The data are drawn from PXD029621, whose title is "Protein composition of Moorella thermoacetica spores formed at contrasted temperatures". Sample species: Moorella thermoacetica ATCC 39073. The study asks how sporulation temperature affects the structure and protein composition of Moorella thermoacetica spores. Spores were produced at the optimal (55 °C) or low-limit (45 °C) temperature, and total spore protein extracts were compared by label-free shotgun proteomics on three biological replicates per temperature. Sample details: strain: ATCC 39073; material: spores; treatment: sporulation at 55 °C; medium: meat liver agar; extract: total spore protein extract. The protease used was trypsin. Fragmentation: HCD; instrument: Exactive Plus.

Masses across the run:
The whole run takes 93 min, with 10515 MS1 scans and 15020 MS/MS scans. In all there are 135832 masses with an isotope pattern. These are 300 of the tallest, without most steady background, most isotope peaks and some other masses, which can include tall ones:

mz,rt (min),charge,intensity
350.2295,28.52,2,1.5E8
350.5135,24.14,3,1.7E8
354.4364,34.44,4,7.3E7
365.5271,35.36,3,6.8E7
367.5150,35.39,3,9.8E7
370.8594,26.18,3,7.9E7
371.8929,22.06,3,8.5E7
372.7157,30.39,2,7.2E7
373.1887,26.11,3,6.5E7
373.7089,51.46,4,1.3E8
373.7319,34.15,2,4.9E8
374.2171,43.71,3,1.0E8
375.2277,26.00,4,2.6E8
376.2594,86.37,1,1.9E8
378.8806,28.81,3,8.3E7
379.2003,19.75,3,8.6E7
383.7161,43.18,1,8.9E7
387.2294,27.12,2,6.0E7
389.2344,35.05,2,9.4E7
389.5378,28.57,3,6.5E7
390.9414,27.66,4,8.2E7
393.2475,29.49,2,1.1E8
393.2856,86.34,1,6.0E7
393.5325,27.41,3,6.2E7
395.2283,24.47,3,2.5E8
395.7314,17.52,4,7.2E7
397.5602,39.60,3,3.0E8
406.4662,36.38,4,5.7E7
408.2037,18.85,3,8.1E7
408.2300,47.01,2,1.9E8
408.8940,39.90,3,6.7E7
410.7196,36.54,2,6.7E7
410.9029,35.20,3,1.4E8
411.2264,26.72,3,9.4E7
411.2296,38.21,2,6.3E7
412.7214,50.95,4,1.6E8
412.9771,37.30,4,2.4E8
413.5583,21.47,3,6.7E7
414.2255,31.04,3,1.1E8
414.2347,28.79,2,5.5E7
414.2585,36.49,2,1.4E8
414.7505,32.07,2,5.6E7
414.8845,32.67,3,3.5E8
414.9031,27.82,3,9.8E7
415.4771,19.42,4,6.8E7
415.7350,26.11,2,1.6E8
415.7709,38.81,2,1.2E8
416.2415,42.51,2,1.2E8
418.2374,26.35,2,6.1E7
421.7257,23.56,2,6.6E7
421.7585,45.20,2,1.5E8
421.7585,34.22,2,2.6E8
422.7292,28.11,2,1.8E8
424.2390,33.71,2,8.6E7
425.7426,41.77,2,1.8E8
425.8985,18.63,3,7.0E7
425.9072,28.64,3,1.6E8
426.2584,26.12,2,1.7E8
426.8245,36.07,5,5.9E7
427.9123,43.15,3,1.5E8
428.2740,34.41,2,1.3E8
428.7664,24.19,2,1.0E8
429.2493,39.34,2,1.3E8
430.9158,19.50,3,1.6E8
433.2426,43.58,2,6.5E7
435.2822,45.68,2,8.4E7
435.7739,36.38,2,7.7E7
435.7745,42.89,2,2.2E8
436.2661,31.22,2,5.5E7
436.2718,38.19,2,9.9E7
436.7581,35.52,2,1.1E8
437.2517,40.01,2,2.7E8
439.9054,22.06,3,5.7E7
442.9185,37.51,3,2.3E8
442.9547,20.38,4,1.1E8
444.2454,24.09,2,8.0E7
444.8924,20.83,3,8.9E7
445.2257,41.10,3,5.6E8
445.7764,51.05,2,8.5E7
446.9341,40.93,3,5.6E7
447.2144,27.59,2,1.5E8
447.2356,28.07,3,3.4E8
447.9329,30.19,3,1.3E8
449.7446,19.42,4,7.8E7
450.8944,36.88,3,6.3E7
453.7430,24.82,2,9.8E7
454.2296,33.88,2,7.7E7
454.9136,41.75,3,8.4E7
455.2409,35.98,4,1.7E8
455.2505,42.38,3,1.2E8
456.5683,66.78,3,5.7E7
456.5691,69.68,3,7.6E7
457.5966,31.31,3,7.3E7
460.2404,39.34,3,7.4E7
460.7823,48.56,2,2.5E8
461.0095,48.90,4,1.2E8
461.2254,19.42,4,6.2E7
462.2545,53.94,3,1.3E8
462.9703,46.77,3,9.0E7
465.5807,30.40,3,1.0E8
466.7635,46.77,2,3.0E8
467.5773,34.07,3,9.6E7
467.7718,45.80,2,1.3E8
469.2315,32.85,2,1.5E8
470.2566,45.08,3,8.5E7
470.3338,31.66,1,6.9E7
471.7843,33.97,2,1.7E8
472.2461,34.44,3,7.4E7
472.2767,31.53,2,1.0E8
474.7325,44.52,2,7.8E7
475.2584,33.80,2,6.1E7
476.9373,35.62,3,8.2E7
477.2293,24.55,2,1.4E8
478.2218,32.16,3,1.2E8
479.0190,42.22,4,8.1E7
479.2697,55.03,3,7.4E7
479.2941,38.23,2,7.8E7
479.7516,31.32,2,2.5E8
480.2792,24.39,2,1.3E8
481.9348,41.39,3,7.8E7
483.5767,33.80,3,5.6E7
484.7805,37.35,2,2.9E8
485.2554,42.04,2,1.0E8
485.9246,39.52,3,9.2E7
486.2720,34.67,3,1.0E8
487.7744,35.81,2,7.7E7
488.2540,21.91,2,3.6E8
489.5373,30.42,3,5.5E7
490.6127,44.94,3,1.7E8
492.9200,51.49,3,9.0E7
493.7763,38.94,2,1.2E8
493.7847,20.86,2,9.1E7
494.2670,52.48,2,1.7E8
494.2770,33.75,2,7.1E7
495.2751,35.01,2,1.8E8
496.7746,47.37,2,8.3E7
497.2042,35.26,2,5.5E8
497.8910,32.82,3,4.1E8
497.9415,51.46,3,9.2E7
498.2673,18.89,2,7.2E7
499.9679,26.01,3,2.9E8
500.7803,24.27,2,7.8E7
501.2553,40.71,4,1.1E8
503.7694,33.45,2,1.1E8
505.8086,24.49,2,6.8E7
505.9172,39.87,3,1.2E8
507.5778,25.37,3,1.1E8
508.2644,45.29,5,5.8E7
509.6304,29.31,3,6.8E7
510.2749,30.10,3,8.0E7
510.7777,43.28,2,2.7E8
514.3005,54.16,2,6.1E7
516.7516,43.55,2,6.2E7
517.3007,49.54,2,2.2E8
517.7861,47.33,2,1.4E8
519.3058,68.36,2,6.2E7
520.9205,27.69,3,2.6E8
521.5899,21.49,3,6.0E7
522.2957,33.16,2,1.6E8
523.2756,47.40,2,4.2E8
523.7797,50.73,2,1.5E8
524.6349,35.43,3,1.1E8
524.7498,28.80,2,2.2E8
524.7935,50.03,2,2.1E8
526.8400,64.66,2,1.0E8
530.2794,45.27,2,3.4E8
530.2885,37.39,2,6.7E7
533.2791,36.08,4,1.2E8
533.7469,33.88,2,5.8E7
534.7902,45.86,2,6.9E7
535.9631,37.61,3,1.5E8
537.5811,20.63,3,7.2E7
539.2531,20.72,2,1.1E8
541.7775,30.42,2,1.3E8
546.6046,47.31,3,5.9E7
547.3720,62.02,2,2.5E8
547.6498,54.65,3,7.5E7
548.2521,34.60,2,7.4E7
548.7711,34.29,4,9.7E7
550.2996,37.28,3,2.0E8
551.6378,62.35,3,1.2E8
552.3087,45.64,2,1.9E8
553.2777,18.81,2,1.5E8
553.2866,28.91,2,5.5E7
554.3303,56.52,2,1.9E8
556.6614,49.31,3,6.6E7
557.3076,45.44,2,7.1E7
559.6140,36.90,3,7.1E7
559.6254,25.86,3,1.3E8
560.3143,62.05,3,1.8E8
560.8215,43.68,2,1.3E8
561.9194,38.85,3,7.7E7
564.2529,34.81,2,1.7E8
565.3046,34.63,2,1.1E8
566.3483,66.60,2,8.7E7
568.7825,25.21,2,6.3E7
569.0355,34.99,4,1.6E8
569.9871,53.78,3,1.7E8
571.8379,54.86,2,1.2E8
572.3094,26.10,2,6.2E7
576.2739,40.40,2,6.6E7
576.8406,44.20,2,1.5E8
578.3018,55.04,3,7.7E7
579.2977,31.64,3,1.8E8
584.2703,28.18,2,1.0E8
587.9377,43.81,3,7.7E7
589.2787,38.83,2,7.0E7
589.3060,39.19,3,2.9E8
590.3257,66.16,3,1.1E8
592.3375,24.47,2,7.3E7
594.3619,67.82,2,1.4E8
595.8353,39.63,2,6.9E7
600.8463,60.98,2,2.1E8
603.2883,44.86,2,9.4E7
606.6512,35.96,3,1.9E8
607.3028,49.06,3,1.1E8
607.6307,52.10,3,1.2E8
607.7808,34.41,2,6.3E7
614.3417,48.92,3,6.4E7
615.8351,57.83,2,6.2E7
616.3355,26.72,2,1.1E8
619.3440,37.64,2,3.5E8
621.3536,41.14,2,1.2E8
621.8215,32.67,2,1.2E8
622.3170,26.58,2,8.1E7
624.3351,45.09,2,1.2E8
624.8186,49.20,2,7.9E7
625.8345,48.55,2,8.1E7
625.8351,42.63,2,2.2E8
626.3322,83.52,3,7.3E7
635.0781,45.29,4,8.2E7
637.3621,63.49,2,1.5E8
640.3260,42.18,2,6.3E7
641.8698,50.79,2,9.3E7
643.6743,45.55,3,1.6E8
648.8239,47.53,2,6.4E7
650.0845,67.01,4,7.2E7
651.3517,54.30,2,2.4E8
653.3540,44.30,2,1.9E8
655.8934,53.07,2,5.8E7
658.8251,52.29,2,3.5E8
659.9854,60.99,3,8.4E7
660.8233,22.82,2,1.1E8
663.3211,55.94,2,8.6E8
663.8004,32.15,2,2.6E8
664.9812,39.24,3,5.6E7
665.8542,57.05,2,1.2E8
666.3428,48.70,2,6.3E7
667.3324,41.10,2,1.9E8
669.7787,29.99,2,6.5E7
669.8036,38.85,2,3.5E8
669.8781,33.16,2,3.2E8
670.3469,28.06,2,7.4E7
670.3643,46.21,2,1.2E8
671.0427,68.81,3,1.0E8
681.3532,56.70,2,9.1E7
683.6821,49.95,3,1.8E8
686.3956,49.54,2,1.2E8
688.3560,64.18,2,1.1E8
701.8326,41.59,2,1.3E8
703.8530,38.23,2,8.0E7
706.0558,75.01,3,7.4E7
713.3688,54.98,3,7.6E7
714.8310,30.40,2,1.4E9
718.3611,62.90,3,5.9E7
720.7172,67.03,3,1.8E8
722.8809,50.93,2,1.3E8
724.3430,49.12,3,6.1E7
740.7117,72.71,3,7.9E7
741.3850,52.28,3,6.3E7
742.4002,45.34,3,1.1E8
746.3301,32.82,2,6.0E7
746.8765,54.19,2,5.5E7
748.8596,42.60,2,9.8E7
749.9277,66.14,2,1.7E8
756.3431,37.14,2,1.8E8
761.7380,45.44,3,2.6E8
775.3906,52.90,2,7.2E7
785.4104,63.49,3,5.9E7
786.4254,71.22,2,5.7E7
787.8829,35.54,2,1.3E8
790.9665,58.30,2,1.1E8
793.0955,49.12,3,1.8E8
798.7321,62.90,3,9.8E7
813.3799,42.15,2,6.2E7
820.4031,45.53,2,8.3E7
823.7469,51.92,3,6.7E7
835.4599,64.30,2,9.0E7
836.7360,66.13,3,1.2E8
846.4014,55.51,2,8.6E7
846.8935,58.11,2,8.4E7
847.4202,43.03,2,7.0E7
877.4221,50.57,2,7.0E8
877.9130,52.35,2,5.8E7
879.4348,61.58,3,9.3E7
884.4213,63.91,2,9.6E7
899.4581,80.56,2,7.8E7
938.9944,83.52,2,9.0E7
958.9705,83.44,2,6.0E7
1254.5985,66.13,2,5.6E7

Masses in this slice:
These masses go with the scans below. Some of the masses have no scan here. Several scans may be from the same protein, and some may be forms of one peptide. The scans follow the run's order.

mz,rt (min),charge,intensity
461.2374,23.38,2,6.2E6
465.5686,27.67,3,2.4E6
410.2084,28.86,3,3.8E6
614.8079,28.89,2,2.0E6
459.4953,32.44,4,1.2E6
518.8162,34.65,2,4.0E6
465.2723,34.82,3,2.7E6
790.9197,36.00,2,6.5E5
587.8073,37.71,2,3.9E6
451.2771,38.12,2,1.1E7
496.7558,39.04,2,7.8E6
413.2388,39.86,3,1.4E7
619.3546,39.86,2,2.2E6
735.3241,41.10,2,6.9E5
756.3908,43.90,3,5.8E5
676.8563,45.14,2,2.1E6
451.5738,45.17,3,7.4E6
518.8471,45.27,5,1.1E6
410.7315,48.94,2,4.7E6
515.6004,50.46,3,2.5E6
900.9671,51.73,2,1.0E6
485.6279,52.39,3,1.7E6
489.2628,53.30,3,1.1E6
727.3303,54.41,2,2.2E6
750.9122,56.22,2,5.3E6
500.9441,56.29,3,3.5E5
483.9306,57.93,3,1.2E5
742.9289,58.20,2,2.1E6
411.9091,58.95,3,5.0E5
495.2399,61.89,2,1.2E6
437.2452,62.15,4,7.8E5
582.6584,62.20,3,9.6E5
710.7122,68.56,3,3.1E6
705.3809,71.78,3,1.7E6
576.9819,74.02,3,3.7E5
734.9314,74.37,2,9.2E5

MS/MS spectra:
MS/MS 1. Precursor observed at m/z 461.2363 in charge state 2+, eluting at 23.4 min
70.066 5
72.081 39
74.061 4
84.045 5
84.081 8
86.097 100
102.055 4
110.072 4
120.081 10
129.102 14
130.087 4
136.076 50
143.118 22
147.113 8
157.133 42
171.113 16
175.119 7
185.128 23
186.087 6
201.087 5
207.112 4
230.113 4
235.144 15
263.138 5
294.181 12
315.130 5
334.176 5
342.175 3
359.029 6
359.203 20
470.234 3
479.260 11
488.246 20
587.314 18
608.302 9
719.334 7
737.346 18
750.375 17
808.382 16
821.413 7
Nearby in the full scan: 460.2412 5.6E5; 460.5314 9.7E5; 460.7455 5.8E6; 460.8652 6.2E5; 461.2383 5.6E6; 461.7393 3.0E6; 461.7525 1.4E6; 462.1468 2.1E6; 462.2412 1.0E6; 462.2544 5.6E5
Sequence: LAEEGQFK, confident
From: AMP-dependent synthetase and ligase (Moth_0503, Q2RL56)
Fragment ions:
- 147.113: y1
- 294.181: y2
- 479.260: y4
- 608.302: y5
- 737.346: y6
- 808.382: y7
- 185.128: b2
- 129.102: y1-H2O
- 130.087: y1-NH3
- 719.334: y6-H2O
- 157.133: a2
- 186.087: GQ internal
- 201.087: AE internal
- 315.130: EGQ internal
- 84.045: imm. E-H2O
- 84.081: imm. K-NH3
- 86.097: imm. L/I
- 102.055: imm. E
- 120.081: imm. F
Probable second peptide in the scan: VAYVEPSR (2+), giving b2 171.113, y1 175.119, b3 334.176, y3 359.203, y4 488.246, y5 587.314, y6 750.375, y7 821.413

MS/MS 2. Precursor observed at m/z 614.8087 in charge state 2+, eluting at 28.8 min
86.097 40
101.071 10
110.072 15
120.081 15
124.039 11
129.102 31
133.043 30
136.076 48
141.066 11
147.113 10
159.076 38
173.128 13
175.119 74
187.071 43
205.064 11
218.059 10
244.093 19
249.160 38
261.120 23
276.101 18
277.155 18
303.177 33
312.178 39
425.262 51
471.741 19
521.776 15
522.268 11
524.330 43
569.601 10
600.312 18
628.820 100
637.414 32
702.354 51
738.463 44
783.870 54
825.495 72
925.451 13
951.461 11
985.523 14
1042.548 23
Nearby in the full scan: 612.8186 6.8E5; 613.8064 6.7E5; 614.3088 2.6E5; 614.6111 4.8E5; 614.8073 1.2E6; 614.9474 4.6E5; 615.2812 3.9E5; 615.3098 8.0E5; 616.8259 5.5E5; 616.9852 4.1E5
Sequence: DAGC[Carbamidomethyl]STLVIHR, confident
From: AMP-dependent synthetase and ligase (Moth_0503, Q2RL56)
Fragment ions:
- 175.119: y1
- 312.178: y2
- 425.262: y3
- 524.330: y4
- 637.414: y5
- 738.463: y6
- 825.495: y7
- 985.523: y8
- 1042.548: y9
- 521.776: y9^2
- 187.071: b2
- 244.093: b3
- 159.076: a2
- 218.059: GC[Carbamidomethyl] internal
- 86.097: imm. L/I
- 110.072: imm. H
- 133.043: imm. C(cam)

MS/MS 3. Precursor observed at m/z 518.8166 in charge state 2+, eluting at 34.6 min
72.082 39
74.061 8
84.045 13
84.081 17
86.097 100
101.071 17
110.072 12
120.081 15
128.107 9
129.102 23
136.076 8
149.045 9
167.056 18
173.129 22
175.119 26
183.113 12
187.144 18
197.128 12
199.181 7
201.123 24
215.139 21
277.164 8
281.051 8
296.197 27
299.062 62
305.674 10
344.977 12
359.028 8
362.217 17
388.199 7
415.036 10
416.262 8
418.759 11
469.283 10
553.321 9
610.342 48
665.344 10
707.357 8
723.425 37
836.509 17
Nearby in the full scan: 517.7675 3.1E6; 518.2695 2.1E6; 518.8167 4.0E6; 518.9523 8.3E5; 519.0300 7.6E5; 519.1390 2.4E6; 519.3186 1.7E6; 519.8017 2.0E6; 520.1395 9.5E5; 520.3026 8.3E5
Sequence: VTILGHIQR, confident
From: ATP-dependent 6-phosphofructokinase (pfkA, Q2RHC1)
Fragment ions:
- 175.119: y1
- 416.262: y3
- 553.321: y4
- 277.164: y4^2
- 610.342: y5
- 305.674: y5^2
- 723.425: y6
- 362.217: y6^2
- 836.509: y7
- 418.759: y7^2
- 469.283: y8^2
- 201.123: b2
- 183.113: b2-H2O
- 296.197: b3-H2O
- 173.129: a2
- 187.144: TI-CO internal
- 197.128: TI-H2O internal
- 215.139: TI internal
- 72.082: imm. V
- 74.061: imm. T
- 84.045: imm. Q-NH3
- 86.097: imm. L/I
- 101.071: imm. Q
- 110.072: imm. H

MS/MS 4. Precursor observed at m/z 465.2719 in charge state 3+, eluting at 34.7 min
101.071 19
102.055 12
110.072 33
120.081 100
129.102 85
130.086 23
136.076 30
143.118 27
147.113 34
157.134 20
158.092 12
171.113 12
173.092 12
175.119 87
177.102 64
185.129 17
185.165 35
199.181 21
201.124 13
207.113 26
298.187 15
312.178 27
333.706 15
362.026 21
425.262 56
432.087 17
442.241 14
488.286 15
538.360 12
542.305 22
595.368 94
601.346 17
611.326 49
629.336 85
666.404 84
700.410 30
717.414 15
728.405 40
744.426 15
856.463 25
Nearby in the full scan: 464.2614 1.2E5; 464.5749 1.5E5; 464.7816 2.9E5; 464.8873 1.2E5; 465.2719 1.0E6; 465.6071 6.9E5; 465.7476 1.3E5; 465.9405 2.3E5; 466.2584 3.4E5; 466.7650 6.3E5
Sequence: RLNTGSVAGIIHR, confident
From: ATP-dependent 6-phosphofructokinase (pfkA, Q2RHC1)
Fragment ions:
- 175.119: y1
- 312.178: y2
- 425.262: y3
- 595.368: y5
- 298.187: y5^2
- 666.404: y6
- 333.706: y6^2
- 542.305: b5
- 629.336: b6
- 728.405: b7
- 856.463: b9
- 158.092: y1-NH3
- 611.326: b6-H2O
- 601.346: b12-H2O^2
- 700.410: a7
- 143.118: VA-CO internal
- 171.113: VA internal
- 110.072: imm. H

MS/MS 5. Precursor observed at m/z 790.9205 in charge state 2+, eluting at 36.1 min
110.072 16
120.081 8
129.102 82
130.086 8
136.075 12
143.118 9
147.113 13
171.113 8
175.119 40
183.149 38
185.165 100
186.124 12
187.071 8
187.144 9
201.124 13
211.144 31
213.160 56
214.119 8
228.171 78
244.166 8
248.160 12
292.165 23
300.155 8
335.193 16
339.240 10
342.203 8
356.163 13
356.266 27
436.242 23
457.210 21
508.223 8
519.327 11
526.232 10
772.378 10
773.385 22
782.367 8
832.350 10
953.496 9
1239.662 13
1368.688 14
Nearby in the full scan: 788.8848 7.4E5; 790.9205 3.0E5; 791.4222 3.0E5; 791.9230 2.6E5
Sequence: unknown

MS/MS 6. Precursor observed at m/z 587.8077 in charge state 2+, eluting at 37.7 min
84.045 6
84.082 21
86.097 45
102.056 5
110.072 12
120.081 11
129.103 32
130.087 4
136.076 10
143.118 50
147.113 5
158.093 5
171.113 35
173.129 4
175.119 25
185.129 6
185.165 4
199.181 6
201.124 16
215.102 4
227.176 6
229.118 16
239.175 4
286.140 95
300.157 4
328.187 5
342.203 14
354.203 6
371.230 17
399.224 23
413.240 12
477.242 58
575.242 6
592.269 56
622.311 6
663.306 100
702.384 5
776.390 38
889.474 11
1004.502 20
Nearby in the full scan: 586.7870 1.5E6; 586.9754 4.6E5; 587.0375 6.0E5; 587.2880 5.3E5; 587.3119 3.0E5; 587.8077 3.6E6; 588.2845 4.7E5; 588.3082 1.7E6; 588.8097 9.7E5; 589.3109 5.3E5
Sequence: AVDLLADGASSR, confident
From: ATP-dependent 6-phosphofructokinase (pfkA, Q2RHC1)
Fragment ions:
- 175.119: y1
- 477.242: y5
- 592.269: y6
- 663.306: y7
- 776.390: y8
- 889.474: y9
- 1004.502: y10
- 171.113: b2
- 286.140: b3
- 399.224: b4
- 158.093: y1-NH3
- 575.242: y6-NH3
- 143.118: a2
- 371.230: a4
- 185.129: LA internal
- 199.181: LL-CO internal
- 201.124: DL-CO internal
- 215.102: VD internal
- 227.176: LL internal
- 229.118: DL internal
- 300.157: LAD internal
- 328.187: VDL internal
- 342.203: DLL internal
- 413.240: DLLA internal
- 86.097: imm. L/I

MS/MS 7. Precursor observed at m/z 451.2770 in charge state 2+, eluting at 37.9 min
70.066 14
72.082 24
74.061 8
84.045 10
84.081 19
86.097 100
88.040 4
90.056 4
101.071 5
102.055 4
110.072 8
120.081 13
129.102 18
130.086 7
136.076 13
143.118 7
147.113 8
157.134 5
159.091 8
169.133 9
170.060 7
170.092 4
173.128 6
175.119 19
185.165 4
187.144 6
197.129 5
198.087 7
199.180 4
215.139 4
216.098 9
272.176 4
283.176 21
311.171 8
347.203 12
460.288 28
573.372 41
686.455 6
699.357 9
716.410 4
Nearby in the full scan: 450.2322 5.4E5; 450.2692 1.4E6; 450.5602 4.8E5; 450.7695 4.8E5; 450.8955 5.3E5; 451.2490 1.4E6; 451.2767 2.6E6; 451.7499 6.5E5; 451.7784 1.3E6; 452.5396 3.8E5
Sequence: GGTILLTAR, confident
From: ATP-dependent 6-phosphofructokinase (pfkA, Q2RHC1)
Fragment ions:
- 175.119: y1
- 347.203: y3
- 460.288: y4
- 573.372: y5
- 686.455: y6
- 216.098: b3
- 198.087: b3-H2O
- 311.171: b4-H2O
- 187.144: TI-CO internal
- 197.129: TI-H2O internal
- 215.139: TI internal
- 74.061: imm. T
- 86.097: imm. L/I

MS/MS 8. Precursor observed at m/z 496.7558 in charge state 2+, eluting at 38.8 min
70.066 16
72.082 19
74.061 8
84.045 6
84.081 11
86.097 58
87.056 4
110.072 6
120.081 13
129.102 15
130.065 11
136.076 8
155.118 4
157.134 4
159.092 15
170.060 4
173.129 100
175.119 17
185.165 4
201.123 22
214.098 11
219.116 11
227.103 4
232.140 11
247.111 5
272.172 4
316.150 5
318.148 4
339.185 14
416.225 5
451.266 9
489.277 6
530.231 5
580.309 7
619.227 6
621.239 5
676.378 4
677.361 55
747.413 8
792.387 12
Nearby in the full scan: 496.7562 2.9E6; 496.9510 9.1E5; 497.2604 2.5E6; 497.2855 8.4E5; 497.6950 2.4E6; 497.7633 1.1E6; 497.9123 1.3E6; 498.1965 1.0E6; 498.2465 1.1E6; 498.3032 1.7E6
Sequence: SIDPELYR, confident
From: ATP-dependent 6-phosphofructokinase (pfkA, Q2RHC1)
Fragment ions:
- 175.119: y1
- 451.266: y3
- 580.309: y4
- 677.361: y5
- 339.185: y5^2
- 792.387: y6
- 201.123: b2
- 316.150: b3
- 173.129: a2
- 227.103: PE internal
- 70.066: imm. P
- 84.045: imm. E-H2O
- 86.097: imm. L/I
- 136.076: imm. Y

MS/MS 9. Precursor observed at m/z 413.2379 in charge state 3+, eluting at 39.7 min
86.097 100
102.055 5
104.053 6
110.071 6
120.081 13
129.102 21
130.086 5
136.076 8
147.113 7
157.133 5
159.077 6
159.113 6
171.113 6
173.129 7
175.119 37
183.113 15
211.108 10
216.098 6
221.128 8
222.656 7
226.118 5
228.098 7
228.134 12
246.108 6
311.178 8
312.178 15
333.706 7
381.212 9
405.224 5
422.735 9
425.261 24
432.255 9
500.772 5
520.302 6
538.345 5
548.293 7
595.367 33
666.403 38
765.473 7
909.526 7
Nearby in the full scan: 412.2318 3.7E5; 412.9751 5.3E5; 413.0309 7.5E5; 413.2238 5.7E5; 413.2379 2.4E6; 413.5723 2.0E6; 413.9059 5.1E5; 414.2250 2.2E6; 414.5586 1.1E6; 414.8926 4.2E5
Compared with scan 4, the neutral mass is about 156.10 Da lighter. The peaks in common include scan 4's y1, y2, y3, y5, y6 and y6^2.
Sequence: LNTGSVAGIIHR, confident
From: ATP-dependent 6-phosphofructokinase (pfkA, Q2RHC1)
Fragment ions:
- 175.119: y1
- 312.178: y2
- 425.261: y3
- 538.345: y4
- 595.367: y5
- 666.403: y6
- 333.706: y6^2
- 765.473: y7
- 909.526: y9
- 228.134: b2
- 211.108: b2-NH3
- 159.077: TG internal
- 171.113: VA internal
- 216.098: NT internal
- 228.098: TGS-H2O internal
- 246.108: TGS internal
- 86.097: imm. L/I
- 110.071: imm. H

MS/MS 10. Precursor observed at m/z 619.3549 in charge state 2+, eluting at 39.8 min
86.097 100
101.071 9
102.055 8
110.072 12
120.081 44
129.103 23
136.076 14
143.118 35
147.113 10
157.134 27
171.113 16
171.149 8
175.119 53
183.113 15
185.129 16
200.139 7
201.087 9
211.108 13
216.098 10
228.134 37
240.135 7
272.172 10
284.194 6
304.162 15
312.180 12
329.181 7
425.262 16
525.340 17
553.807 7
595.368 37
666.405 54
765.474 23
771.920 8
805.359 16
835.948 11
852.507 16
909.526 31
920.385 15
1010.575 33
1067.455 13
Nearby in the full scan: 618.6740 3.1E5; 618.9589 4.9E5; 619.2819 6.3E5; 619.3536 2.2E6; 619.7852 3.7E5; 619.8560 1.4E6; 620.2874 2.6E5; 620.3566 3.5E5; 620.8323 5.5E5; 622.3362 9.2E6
Same neutral mass as scan 9, at another charge and at about the same time. Recurring here: scan 9's b2, y1, y2, y3, y5, y6, y7 and y9.
Sequence: LNTGSVAGIIHR, confident
From: ATP-dependent 6-phosphofructokinase (pfkA, Q2RHC1)
Fragment ions:
- 175.119: y1
- 312.180: y2
- 425.262: y3
- 595.368: y5
- 666.405: y6
- 765.474: y7
- 852.507: y8
- 909.526: y9
- 1010.575: y10
- 228.134: b2
- 329.181: b3
- 553.807: y11-H2O^2
- 211.108: b2-NH3
- 200.139: a2
- 143.118: VA-CO internal
- 171.113: VA internal
- 216.098: NT internal
- 284.194: GII internal
- 86.097: imm. L/I
- 110.072: imm. H

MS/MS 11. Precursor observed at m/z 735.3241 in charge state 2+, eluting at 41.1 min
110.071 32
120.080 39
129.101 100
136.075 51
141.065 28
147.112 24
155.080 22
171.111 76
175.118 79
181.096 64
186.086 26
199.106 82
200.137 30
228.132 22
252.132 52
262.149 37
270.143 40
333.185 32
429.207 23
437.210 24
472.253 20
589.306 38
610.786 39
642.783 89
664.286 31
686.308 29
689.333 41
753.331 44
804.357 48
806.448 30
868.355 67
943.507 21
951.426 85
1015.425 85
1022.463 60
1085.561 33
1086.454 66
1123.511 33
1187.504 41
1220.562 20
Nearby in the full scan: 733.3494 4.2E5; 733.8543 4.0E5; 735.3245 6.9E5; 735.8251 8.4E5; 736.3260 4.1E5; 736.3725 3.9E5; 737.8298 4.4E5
Sequence: GGAPTAFDC[Carbamidomethyl]M[Oxidation]LASR, fairly confident
From: ATP-dependent 6-phosphofructokinase (pfkA, Q2RHC1)
Fragment ions:
- 175.118: y1
- 262.149: y2
- 333.185: y3
- 753.331: y6
- 868.355: y7
- 1015.425: y8
- 1086.454: y9
- 1187.504: y10
- 642.783: y11^2
- 186.086: b3
- 689.333: y6-CH4SO
- 804.357: y7-CH4SO
- 951.426: y8-CH4SO
- 1022.463: y9-CH4SO
- 1123.511: y10-CH4SO
- 1220.562: y11-CH4SO
- 610.786: y11-CH4SO^2
- 437.210: b6-H2O
- 252.132: APT-H2O internal
- 270.143: APT internal
- 120.080: imm. F

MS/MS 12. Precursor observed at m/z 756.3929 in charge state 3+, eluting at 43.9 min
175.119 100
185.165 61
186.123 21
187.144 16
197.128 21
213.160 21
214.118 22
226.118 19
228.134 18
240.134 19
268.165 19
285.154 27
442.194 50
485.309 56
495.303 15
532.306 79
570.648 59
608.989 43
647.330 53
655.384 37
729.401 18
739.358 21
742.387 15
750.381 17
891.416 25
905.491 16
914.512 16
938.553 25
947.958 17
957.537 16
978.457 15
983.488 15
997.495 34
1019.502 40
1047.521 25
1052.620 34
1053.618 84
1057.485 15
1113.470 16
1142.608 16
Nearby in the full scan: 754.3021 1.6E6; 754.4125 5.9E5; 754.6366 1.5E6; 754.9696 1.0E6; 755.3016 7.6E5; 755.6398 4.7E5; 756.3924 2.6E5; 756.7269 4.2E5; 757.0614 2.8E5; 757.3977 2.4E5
Sequence: LVDDDDREVPRGEVGELVVR, fairly confident
From: AMP-dependent synthetase and ligase (Moth_0503, Q2RL56)
Fragment ions:
- 175.119: y1
- 957.537: y9
- 655.384: y12^2
- 647.330: y17^3
- 213.160: b2
- 1057.485: b9
- 891.416: b16^2
- 947.958: b17^2
- 997.495: b18^2
- 1019.502: y18-NH3^2
- 185.165: a2

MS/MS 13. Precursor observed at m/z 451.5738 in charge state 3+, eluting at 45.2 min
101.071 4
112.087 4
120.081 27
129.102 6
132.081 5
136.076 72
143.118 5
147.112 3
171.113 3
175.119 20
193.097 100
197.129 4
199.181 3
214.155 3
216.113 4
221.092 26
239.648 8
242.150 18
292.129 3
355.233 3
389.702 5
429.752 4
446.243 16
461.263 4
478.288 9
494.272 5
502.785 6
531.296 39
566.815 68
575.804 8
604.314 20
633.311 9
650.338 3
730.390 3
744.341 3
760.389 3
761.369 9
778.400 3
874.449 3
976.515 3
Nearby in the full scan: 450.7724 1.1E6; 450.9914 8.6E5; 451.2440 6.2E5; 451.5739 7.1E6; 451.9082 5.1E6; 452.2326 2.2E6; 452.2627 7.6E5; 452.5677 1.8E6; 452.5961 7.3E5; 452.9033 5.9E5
Sequence: GYAGLIQGDFRR, confident
From: ATP-dependent 6-phosphofructokinase (pfkA, Q2RHC1)
Fragment ions:
- 175.119: y1
- 478.288: y3
- 239.648: y3^2
- 650.338: y5
- 778.400: y6
- 389.702: y6^2
- 446.243: y7^2
- 502.785: y8^2
- 531.296: y9^2
- 566.815: y10^2
- 221.092: b2
- 292.129: b3
- 461.263: y3-NH3
- 633.311: y5-NH3
- 761.369: y6-NH3
- 874.449: y7-NH3
- 494.272: y8-NH3^2
- 193.097: a2
- 143.118: GL-CO internal
- 171.113: GL internal
- 214.155: IQ-CO internal
- 242.150: IQ internal
- 355.233: LIQ internal
- 101.071: imm. Q
- 112.087: imm. R-NH3
- 120.081: imm. F
- 136.076: imm. Y

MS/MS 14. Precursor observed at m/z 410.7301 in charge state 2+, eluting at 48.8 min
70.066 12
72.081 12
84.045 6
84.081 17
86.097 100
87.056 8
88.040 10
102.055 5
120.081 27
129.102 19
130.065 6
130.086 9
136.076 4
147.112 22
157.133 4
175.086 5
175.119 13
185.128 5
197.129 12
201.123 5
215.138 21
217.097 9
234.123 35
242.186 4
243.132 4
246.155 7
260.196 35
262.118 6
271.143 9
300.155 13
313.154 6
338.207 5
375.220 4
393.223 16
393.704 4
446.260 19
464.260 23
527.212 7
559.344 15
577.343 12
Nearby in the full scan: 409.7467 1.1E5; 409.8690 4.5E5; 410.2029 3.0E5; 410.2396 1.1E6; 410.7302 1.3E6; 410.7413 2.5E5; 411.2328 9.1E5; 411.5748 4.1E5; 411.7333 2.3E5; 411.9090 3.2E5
Sequence: NFLADIK, confident
From: AMP-dependent synthetase and ligase (Moth_0503, Q2RL56)
Fragment ions:
- 147.112: y1
- 260.196: y2
- 375.220: y3
- 446.260: y4
- 559.344: y5
- 262.118: b2
- 129.102: y1-H2O
- 130.086: y1-NH3
- 242.186: y2-H2O
- 87.056: a1
- 234.123: a2
- 157.133: LA-CO internal
- 185.128: LA internal
- 300.155: LAD internal
- 84.081: imm. K-NH3
- 86.097: imm. L/I
- 88.040: imm. D
- 120.081: imm. F

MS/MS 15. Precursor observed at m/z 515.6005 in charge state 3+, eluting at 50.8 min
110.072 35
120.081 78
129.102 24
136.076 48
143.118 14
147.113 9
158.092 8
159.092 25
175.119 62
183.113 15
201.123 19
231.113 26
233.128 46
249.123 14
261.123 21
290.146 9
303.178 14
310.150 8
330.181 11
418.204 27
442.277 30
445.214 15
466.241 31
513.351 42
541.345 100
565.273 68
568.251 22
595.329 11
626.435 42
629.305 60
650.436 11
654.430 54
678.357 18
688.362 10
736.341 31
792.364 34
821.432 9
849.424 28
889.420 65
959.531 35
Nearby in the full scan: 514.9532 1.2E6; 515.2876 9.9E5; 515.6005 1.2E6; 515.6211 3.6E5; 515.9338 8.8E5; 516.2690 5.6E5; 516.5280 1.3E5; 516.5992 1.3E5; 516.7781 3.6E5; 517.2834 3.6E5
Sequence: EFATHPALIFQDR, confident
From: AMP-dependent synthetase and ligase (Moth_0503, Q2RL56)
Fragment ions:
- 175.119: y1
- 290.146: y2
- 418.204: y3
- 565.273: y4
- 678.357: y5
- 959.531: y8
- 158.092: y1-NH3
- 568.251: b5-H2O
- 736.341: b7-H2O
- 849.424: b8-H2O
- 249.123: a2
- 310.150: ATH internal
- 110.072: imm. H
- 120.081: imm. F
Probable second peptide in the scan: RITAVIPYYGYAR (3+), giving b4 442.277, y4 466.241, b5 541.345, y5 629.305, b6 654.430, y6 792.364, y7 889.420

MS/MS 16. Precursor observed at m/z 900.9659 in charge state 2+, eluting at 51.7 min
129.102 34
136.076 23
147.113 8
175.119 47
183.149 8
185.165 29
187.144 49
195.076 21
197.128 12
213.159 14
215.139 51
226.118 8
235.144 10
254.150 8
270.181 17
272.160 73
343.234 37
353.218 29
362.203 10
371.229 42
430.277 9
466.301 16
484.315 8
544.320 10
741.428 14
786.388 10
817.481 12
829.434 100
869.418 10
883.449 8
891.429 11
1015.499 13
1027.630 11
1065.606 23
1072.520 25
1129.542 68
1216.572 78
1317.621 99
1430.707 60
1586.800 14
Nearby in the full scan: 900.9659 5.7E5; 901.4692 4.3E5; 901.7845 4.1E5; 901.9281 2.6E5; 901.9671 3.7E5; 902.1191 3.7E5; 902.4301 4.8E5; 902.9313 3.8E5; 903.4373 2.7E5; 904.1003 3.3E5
Sequence: TIGVLTSGGDAPGMNAAIR, confident
From: ATP-dependent 6-phosphofructokinase (pfkA, Q2RHC1)
Fragment ions:
- 175.119: y1
- 430.277: y4
- 544.320: y5
- 829.434: y8
- 1015.499: y10
- 1072.520: y11
- 1129.542: y12
- 1216.572: y13
- 1317.621: y14
- 1430.707: y15
- 1586.800: y17
- 215.139: b2
- 272.160: b3
- 371.229: b4
- 484.315: b5
- 197.128: b2-H2O
- 254.150: b3-H2O
- 353.218: b4-H2O
- 466.301: b5-H2O
- 883.449: b10-H2O
- 187.144: a2
- 343.234: a4
- 185.165: VL-CO internal
- 213.159: VL internal
- 226.118: APG internal
- 270.181: IGV internal

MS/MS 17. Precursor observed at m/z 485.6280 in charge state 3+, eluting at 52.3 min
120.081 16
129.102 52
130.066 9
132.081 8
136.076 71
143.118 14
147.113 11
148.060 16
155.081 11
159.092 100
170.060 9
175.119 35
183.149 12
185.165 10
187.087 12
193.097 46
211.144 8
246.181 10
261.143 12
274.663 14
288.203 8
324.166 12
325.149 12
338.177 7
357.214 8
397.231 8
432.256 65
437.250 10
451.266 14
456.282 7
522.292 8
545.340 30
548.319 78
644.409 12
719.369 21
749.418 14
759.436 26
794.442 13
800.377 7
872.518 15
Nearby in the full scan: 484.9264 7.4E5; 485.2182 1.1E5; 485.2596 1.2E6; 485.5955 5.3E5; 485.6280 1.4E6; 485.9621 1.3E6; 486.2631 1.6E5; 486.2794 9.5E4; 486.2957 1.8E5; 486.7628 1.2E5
Sequence: QAAALKIDVIGISR, fairly confident
From: ATP-dependent 6-phosphofructokinase (pfkA, Q2RHC1)
Fragment ions:
- 175.119: y1
- 432.256: y4
- 545.340: y5
- 644.409: y6
- 759.436: y7
- 872.518: y8
- 324.166: b4-H2O
- 325.149: b4-NH3
- 437.250: b5-H2O
- 794.442: b8-NH3
- 397.231: b8-H2O^2
- 357.214: KID internal
- 456.282: KIDV internal

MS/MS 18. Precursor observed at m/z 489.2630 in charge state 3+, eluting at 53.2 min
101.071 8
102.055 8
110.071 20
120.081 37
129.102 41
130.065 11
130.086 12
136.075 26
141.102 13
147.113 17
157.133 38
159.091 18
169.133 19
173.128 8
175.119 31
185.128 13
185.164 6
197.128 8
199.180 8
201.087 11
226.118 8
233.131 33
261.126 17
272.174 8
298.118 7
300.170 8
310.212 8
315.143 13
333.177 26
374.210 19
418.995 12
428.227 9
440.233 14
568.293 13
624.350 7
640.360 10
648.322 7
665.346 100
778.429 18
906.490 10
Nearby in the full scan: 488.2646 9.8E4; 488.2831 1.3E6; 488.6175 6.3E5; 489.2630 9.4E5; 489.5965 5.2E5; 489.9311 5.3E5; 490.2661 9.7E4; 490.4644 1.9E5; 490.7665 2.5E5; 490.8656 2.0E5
Sequence: M[Oxidation]LLWQLPQQHR, confident
From: AMP-dependent synthetase and ligase (Moth_0503, Q2RL56)
Fragment ions:
- 175.119: y1
- 440.233: y3
- 568.293: y4
- 665.346: y5
- 333.177: y5^2
- 778.429: y6
- 906.490: y7
- 261.126: b2
- 374.210: b3
- 648.322: y5-NH3
- 197.128: b2-CH4SO
- 310.212: b3-CH4SO
- 624.350: b5-CH4SO
- 233.131: a2
- 226.118: PQ internal
- 272.174: LW-CO internal
- 300.170: LW internal
- 315.143: WQ internal
- 428.227: LWQ internal
- 101.071: imm. Q
- 110.071: imm. H
- 159.091: imm. W

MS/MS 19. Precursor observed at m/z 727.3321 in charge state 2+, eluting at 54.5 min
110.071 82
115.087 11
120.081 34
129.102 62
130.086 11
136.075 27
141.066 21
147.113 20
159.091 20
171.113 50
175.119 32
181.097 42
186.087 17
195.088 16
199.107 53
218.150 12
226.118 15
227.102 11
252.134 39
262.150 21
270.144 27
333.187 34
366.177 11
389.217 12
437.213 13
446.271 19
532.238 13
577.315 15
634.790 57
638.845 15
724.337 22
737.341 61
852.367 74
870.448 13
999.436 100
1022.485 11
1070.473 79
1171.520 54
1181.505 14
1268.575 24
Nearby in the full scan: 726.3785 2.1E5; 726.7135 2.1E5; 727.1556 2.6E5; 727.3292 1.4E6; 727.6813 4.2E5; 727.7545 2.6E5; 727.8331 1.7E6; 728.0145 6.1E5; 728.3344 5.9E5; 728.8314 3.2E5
Compared with scan 11, this peptide measures about 15.98 Da lighter. The peaks in common include scan 11's b3, y1, y2 and y3. Moved by the same mass: that scan's y6 to 737.341, y7 to 852.367, y8 to 999.436, y9 to 1070.473, y10 to 1171.520.
Sequence: GGAPTAFDC[Carbamidomethyl]MLASR, confident
From: ATP-dependent 6-phosphofructokinase (pfkA, Q2RHC1)
Fragment ions:
- 175.119: y1
- 262.150: y2
- 333.187: y3
- 446.271: y4
- 577.315: y5
- 737.341: y6
- 852.367: y7
- 999.436: y8
- 1070.473: y9
- 1171.520: y10
- 1268.575: y11
- 634.790: y11^2
- 186.087: b3
- 366.177: b5-H2O
- 437.213: b6-H2O
- 171.113: PT-CO internal
- 181.097: PT-H2O internal
- 199.107: PT internal
- 226.118: GAP internal
- 252.134: APT-H2O internal
- 270.144: APT internal
- 532.238: PTAFD internal
- 120.081: imm. F

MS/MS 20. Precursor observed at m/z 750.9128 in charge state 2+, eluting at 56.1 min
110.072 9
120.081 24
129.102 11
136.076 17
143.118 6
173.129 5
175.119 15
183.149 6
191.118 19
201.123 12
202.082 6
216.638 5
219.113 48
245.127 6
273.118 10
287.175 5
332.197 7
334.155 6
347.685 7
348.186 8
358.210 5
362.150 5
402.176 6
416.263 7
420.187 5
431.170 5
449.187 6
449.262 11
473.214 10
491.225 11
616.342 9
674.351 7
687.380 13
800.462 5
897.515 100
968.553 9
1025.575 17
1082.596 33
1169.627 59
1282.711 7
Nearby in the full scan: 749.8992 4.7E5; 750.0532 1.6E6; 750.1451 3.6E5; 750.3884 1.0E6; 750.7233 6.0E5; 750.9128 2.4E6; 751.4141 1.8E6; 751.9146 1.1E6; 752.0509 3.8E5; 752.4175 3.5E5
Sequence: FAISGGAPLAAEIQR, confident
From: AMP-dependent synthetase and ligase (Moth_0503, Q2RL56)
Fragment ions:
- 175.119: y1
- 416.263: y3
- 616.342: y5
- 687.380: y6
- 800.462: y7
- 897.515: y8
- 449.262: y8^2
- 968.553: y9
- 1025.575: y10
- 1082.596: y11
- 1169.627: y12
- 1282.711: y13
- 219.113: b2
- 332.197: b3
- 191.118: a2
- 173.129: IS-CO internal
- 201.123: IS internal
- 202.082: SGG internal
- 273.118: SGGA internal
- 120.081: imm. F

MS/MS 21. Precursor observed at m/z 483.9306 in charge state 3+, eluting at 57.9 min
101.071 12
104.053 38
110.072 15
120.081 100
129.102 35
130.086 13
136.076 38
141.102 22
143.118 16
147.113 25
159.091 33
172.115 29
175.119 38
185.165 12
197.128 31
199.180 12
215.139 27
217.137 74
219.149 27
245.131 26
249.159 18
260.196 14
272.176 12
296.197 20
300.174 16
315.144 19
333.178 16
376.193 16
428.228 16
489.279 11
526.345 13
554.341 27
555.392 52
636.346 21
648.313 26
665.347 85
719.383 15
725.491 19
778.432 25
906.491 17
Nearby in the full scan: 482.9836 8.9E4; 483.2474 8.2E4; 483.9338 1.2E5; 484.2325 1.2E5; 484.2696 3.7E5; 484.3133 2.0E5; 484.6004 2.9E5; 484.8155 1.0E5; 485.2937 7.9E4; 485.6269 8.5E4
Relative to scan 18, this peptide measures about 16.00 Da lighter. Recurring here: that scan's y1, y5, y5^2, y6 and y7. Moved by the same mass: scan 18's b2 to 245.131.
Sequence: MLLWQLPQQHR, confident
From: AMP-dependent synthetase and ligase (Moth_0503, Q2RL56)
Fragment ions:
- 175.119: y1
- 665.347: y5
- 333.178: y5^2
- 778.432: y6
- 906.491: y7
- 245.131: b2
- 217.137: a2
- 428.228: LWQ internal
- 101.071: imm. Q
- 104.053: imm. M
- 110.072: imm. H
- 159.091: imm. W

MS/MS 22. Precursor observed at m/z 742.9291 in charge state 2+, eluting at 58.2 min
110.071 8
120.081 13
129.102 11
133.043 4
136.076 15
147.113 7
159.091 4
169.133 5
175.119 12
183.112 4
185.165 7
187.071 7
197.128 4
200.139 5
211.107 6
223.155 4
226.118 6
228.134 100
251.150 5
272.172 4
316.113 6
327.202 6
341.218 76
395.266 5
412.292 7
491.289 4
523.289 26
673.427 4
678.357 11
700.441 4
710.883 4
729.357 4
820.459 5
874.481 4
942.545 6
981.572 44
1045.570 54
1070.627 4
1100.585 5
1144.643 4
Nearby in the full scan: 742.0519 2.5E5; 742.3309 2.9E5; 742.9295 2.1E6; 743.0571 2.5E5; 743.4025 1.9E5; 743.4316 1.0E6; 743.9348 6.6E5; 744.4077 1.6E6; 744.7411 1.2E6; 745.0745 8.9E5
Sequence: LNLVPQM[Oxidation]ATALGLK, fairly confident
From: AMP-dependent synthetase and ligase (Moth_0503, Q2RL56)
Fragment ions:
- 147.113: y1
- 673.427: y7
- 820.459: y8
- 1045.570: y10
- 523.289: y10^2
- 1144.643: y11
- 228.134: b2
- 341.218: b3
- 129.102: y1-H2O
- 412.292: y4-H2O
- 981.572: y10-CH4SO
- 491.289: y10-CH4SO^2
- 211.107: b2-NH3
- 200.139: a2
- 169.133: VP-CO internal
- 197.128: VP internal
- 226.118: PQ internal
- 327.202: NLV internal

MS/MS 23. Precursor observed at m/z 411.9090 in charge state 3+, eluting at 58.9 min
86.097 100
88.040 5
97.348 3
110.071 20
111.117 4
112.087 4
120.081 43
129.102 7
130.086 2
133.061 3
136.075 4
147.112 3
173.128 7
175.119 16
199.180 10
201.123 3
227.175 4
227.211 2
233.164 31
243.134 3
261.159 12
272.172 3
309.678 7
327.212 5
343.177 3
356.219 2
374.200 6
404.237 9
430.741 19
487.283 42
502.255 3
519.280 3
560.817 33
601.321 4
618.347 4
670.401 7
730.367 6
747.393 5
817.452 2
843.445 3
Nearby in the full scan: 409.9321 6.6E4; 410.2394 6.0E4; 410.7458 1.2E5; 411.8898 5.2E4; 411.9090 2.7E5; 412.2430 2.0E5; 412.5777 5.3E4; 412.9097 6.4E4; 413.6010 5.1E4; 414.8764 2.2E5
Sequence: IFIIEVMGRR, confident
From: ATP-dependent 6-phosphofructokinase (pfkA, Q2RHC1)
Fragment ions:
- 175.119: y1
- 519.280: y4
- 618.347: y5
- 309.678: y5^2
- 747.393: y6
- 374.200: y6^2
- 430.741: y7^2
- 487.283: y8^2
- 560.817: y9^2
- 261.159: b2
- 502.255: y4-NH3
- 601.321: y5-NH3
- 730.367: y6-NH3
- 843.445: y7-NH3
- 233.164: a2
- 199.180: II-CO internal
- 227.175: II internal
- 243.134: IE internal
- 356.219: IIE internal
- 86.097: imm. L/I
- 112.087: imm. R-NH3
- 120.081: imm. F

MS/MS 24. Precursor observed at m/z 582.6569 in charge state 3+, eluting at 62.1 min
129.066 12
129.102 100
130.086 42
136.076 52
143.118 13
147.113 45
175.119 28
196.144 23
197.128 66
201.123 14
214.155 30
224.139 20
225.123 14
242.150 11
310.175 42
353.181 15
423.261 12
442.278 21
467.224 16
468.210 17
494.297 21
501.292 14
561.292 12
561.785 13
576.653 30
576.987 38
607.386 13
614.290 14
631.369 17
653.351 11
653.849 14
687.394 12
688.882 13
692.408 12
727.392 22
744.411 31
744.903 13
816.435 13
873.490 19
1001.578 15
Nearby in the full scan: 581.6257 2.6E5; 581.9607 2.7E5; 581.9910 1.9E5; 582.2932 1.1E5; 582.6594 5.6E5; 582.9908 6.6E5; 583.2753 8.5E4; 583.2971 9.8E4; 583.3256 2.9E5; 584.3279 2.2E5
Sequence: QLQDFLKEHLALYK, confident
From: AMP-dependent synthetase and ligase (Moth_0503, Q2RL56)
Fragment ions:
- 147.113: y1
- 310.175: y2
- 423.261: y3
- 494.297: y4
- 607.386: y5
- 1001.578: y8
- 501.292: y8^2
- 631.369: y10^2
- 688.882: y11^2
- 242.150: b2
- 873.490: b7
- 129.102: y1-H2O
- 130.086: y1-NH3
- 224.139: b2-H2O
- 225.123: b2-NH3
- 353.181: b3-NH3
- 467.224: b4-H2O
- 468.210: b4-NH3
- 614.290: b5-H2O
- 561.292: b9-H2O^2
- 561.785: b9-NH3^2
- 653.351: b11-H2O^2
- 653.849: b11-NH3^2
- 214.155: a2
- 576.653: prec-H2O^3
- 576.987: prec-NH3^3
- 136.076: imm. Y

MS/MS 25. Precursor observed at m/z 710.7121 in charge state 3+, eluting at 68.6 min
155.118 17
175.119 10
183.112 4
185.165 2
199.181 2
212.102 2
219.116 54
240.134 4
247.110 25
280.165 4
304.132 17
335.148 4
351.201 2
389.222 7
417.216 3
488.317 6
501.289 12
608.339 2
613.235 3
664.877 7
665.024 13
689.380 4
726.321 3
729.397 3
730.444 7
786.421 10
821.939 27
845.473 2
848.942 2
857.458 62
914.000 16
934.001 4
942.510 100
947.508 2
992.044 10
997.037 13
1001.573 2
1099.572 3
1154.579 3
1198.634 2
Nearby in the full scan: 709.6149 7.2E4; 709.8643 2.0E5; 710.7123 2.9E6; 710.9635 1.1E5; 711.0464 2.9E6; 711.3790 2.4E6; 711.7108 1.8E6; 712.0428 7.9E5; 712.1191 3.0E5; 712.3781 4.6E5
Sequence: M[Oxidation]VGIAANELVDRDLETVLR, confident
From: ATP-dependent 6-phosphofructokinase (pfkA, Q2RHC1)
Fragment ions:
- 175.119: y1
- 488.317: y4
- 730.444: y6
- 845.473: y7
- 1001.573: y8
- 501.289: y8^2
- 608.339: y10^2
- 664.877: y11^2
- 729.397: y12^2
- 786.421: y13^2
- 821.939: y14^2
- 857.458: y15^2
- 914.000: y16^2
- 942.510: y17^2
- 992.044: y18^2
- 247.110: b2
- 304.132: b3
- 417.216: b4
- 1099.572: y9-NH3
- 1198.634: y10-NH3
- 848.942: y15-NH3^2
- 934.001: y17-NH3^2
- 183.112: b2-CH4SO
- 240.134: b3-CH4SO
- 219.116: a2
- 389.222: a4
- 689.380: prec-CH4SO^3

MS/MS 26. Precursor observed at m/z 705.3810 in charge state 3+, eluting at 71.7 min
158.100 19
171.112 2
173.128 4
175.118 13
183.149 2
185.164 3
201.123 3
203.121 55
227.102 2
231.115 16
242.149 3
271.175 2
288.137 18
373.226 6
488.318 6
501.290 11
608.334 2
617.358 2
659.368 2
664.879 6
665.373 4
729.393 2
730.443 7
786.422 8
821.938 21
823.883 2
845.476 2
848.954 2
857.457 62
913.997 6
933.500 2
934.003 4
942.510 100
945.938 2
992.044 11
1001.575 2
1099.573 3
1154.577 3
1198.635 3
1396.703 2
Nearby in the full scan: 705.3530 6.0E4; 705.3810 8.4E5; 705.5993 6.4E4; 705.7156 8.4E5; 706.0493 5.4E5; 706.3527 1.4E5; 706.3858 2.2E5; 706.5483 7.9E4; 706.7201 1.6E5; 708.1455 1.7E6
Against scan 25, this peptide measures about 15.99 Da lighter. Shared peaks include that scan's y11^2, y12^2, y13^2, y14^2, y15^2, y16^2, y17^2 and y18^2. Shifted by that mass: scan 25's b2 to 231.115, b3 to 288.137.
Sequence: MVGIAANELVDRDLETVLR, confident
From: ATP-dependent 6-phosphofructokinase (pfkA, Q2RHC1)
Fragment ions:
- 175.118: y1
- 488.318: y4
- 617.358: y5
- 730.443: y6
- 845.476: y7
- 1001.575: y8
- 501.290: y8^2
- 608.334: y10^2
- 664.879: y11^2
- 729.393: y12^2
- 786.422: y13^2
- 821.938: y14^2
- 857.457: y15^2
- 913.997: y16^2
- 942.510: y17^2
- 992.044: y18^2
- 231.115: b2
- 288.137: b3
- 271.175: y2-NH3
- 1099.573: y9-NH3
- 1198.635: y10-NH3
- 848.954: y15-NH3^2
- 933.500: y17-H2O^2
- 934.003: y17-NH3^2
- 203.121: a2
- 171.112: GI internal
- 173.128: TV-CO internal
- 201.123: TV internal
- 242.149: GIA internal

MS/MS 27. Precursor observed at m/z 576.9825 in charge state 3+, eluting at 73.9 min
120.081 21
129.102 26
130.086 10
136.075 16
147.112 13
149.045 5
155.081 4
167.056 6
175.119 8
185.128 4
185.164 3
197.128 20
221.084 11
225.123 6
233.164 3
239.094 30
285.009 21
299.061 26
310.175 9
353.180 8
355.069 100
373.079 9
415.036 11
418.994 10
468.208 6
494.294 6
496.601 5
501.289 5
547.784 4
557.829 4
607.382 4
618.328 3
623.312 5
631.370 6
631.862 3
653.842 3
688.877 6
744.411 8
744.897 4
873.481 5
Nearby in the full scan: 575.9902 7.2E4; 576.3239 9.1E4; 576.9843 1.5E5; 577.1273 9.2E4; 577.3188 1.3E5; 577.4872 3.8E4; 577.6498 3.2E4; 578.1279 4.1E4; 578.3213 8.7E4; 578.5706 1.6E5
Against scan 24, the neutral mass is about 17.02 Da lighter. Shared peaks include scan 24's y1, y2, y4, y5, y8^2, y10^2 and y11^2. Shifted by that mass: scan 24's b2 to 225.123.
Sequence: [Gln->pyro-Glu]-QLQDFLKEHLALYK, confident
From: AMP-dependent synthetase and ligase (Moth_0503, Q2RL56)
Fragment ions:
- 147.112: y1
- 310.175: y2
- 494.294: y4
- 607.382: y5
- 873.481: y7
- 501.289: y8^2
- 557.829: y9^2
- 631.370: y10^2
- 688.877: y11^2
- 225.123: b2
- 353.180: b3
- 468.208: b4
- 618.328: b10^2
- 653.842: b11^2
- 129.102: y1-H2O
- 130.086: y1-NH3
- 744.411: y12-NH3^2
- 197.128: a2
- 120.081: imm. F
- 136.075: imm. Y

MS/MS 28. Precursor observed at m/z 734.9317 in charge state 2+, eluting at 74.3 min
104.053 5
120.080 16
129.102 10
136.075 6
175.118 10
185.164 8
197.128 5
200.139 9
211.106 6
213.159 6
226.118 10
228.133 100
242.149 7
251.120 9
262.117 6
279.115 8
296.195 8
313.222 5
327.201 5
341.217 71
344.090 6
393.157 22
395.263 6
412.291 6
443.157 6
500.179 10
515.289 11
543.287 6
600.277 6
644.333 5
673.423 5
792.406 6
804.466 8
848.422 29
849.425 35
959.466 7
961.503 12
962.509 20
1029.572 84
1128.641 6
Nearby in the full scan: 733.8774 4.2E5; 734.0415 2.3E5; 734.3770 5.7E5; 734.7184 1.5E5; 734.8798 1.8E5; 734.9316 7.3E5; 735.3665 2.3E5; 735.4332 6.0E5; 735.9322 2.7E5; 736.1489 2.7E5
Compared with scan 22, the neutral mass is about 15.99 Da lighter. Recurring here: scan 22's b2, b3 and y7. Moved by the same mass, divided by the ion's charge: scan 22's y8 to 804.466, y10 to 1029.572, y10^2 to 515.289, y11 to 1128.641.
Sequence: LNLVPQMATALGLK, fairly confident
From: AMP-dependent synthetase and ligase (Moth_0503, Q2RL56)
Fragment ions:
- 673.423: y7
- 804.466: y8
- 1029.572: y10
- 515.289: y10^2
- 1128.641: y11
- 228.133: b2
- 341.217: b3
- 129.102: y1-H2O
- 412.291: y4-H2O
- 211.106: b2-NH3
- 200.139: a2
- 313.222: a3
- 185.164: LV-CO internal
- 197.128: VP internal
- 213.159: LV internal
- 226.118: PQ internal
- 242.149: ALG internal
- 327.201: NLV internal
- 600.277: PQMATA internal
- 104.053: imm. M
Probable second peptide in the scan: MFNLLGFTPEAAR (2+), giving y1 175.118, b2 279.115, b3 393.157, y5 543.287, y6 644.333, y8 848.422, y9 961.503

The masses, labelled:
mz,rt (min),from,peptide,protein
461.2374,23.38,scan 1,LAEEGQFK,AMP-dependent synthetase and ligase (Q2RL56)
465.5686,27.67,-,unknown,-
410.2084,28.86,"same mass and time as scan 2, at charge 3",DAGC[Carbamidomethyl]STLVIHR,AMP-dependent synthetase and ligase (Q2RL56)
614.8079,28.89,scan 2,DAGC[Carbamidomethyl]STLVIHR,AMP-dependent synthetase and ligase (Q2RL56)
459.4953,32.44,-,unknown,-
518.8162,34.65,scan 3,VTILGHIQR,pfkA
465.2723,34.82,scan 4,RLNTGSVAGIIHR,pfkA
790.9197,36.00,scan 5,unknown,-
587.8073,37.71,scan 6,AVDLLADGASSR,pfkA
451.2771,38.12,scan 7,GGTILLTAR,pfkA
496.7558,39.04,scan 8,SIDPELYR,pfkA
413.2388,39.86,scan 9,LNTGSVAGIIHR,pfkA
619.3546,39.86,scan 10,LNTGSVAGIIHR,pfkA
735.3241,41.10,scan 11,GGAPTAFDC[Carbamidomethyl]M[Oxidation]LASR,pfkA
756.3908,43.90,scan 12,LVDDDDREVPRGEVGELVVR,AMP-dependent synthetase and ligase (Q2RL56)
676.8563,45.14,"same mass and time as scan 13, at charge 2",GYAGLIQGDFRR,pfkA
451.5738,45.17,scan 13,GYAGLIQGDFRR,pfkA
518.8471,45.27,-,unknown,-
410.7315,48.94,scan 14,NFLADIK,AMP-dependent synthetase and ligase (Q2RL56)
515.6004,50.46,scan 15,EFATHPALIFQDR,AMP-dependent synthetase and ligase (Q2RL56)
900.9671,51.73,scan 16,TIGVLTSGGDAPGMNAAIR,pfkA
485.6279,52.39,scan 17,QAAALKIDVIGISR,pfkA
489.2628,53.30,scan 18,M[Oxidation]LLWQLPQQHR,AMP-dependent synthetase and ligase (Q2RL56)
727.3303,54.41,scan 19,GGAPTAFDC[Carbamidomethyl]MLASR,pfkA
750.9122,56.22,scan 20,FAISGGAPLAAEIQR,AMP-dependent synthetase and ligase (Q2RL56)
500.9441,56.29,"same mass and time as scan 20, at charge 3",FAISGGAPLAAEIQR,AMP-dependent synthetase and ligase (Q2RL56)
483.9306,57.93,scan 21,MLLWQLPQQHR,AMP-dependent synthetase and ligase (Q2RL56)
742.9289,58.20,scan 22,LNLVPQM[Oxidation]ATALGLK,AMP-dependent synthetase and ligase (Q2RL56)
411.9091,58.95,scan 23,IFIIEVMGRR,pfkA
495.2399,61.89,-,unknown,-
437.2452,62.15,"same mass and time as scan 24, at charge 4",QLQDFLKEHLALYK,AMP-dependent synthetase and ligase (Q2RL56)
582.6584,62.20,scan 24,QLQDFLKEHLALYK,AMP-dependent synthetase and ligase (Q2RL56)
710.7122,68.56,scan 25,M[Oxidation]VGIAANELVDRDLETVLR,pfkA
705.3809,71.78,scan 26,MVGIAANELVDRDLETVLR,pfkA
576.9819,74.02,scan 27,[Gln->pyro-Glu]-QLQDFLKEHLALYK,AMP-dependent synthetase and ligase (Q2RL56)
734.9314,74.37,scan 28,LNLVPQMATALGLK,AMP-dependent synthetase and ligase (Q2RL56)

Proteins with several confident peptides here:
- Scans 1, 2, 12, 14, 15, 18, 20, 21, 22, 24, 27 and 28: 9 peptides of AMP-dependent synthetase and ligase (Moth_0503, Q2RL56). These scans cover residues 1-24, 95-105, 111-124, 175-181, 257-264, 268-282, 330-349 and 452-465 of its 492 residues.
- Scans 3, 4, 6, 7, 8, 9, 10, 11, 13, 16, 17, 19, 23, 25 and 26: 12 peptides of ATP-dependent 6-phosphofructokinase (pfkA, Q2RHC1). These scans cover residues 3-21, 26-72, 163-172, 244-266, 271-301 and 305-312 of its 319 residues.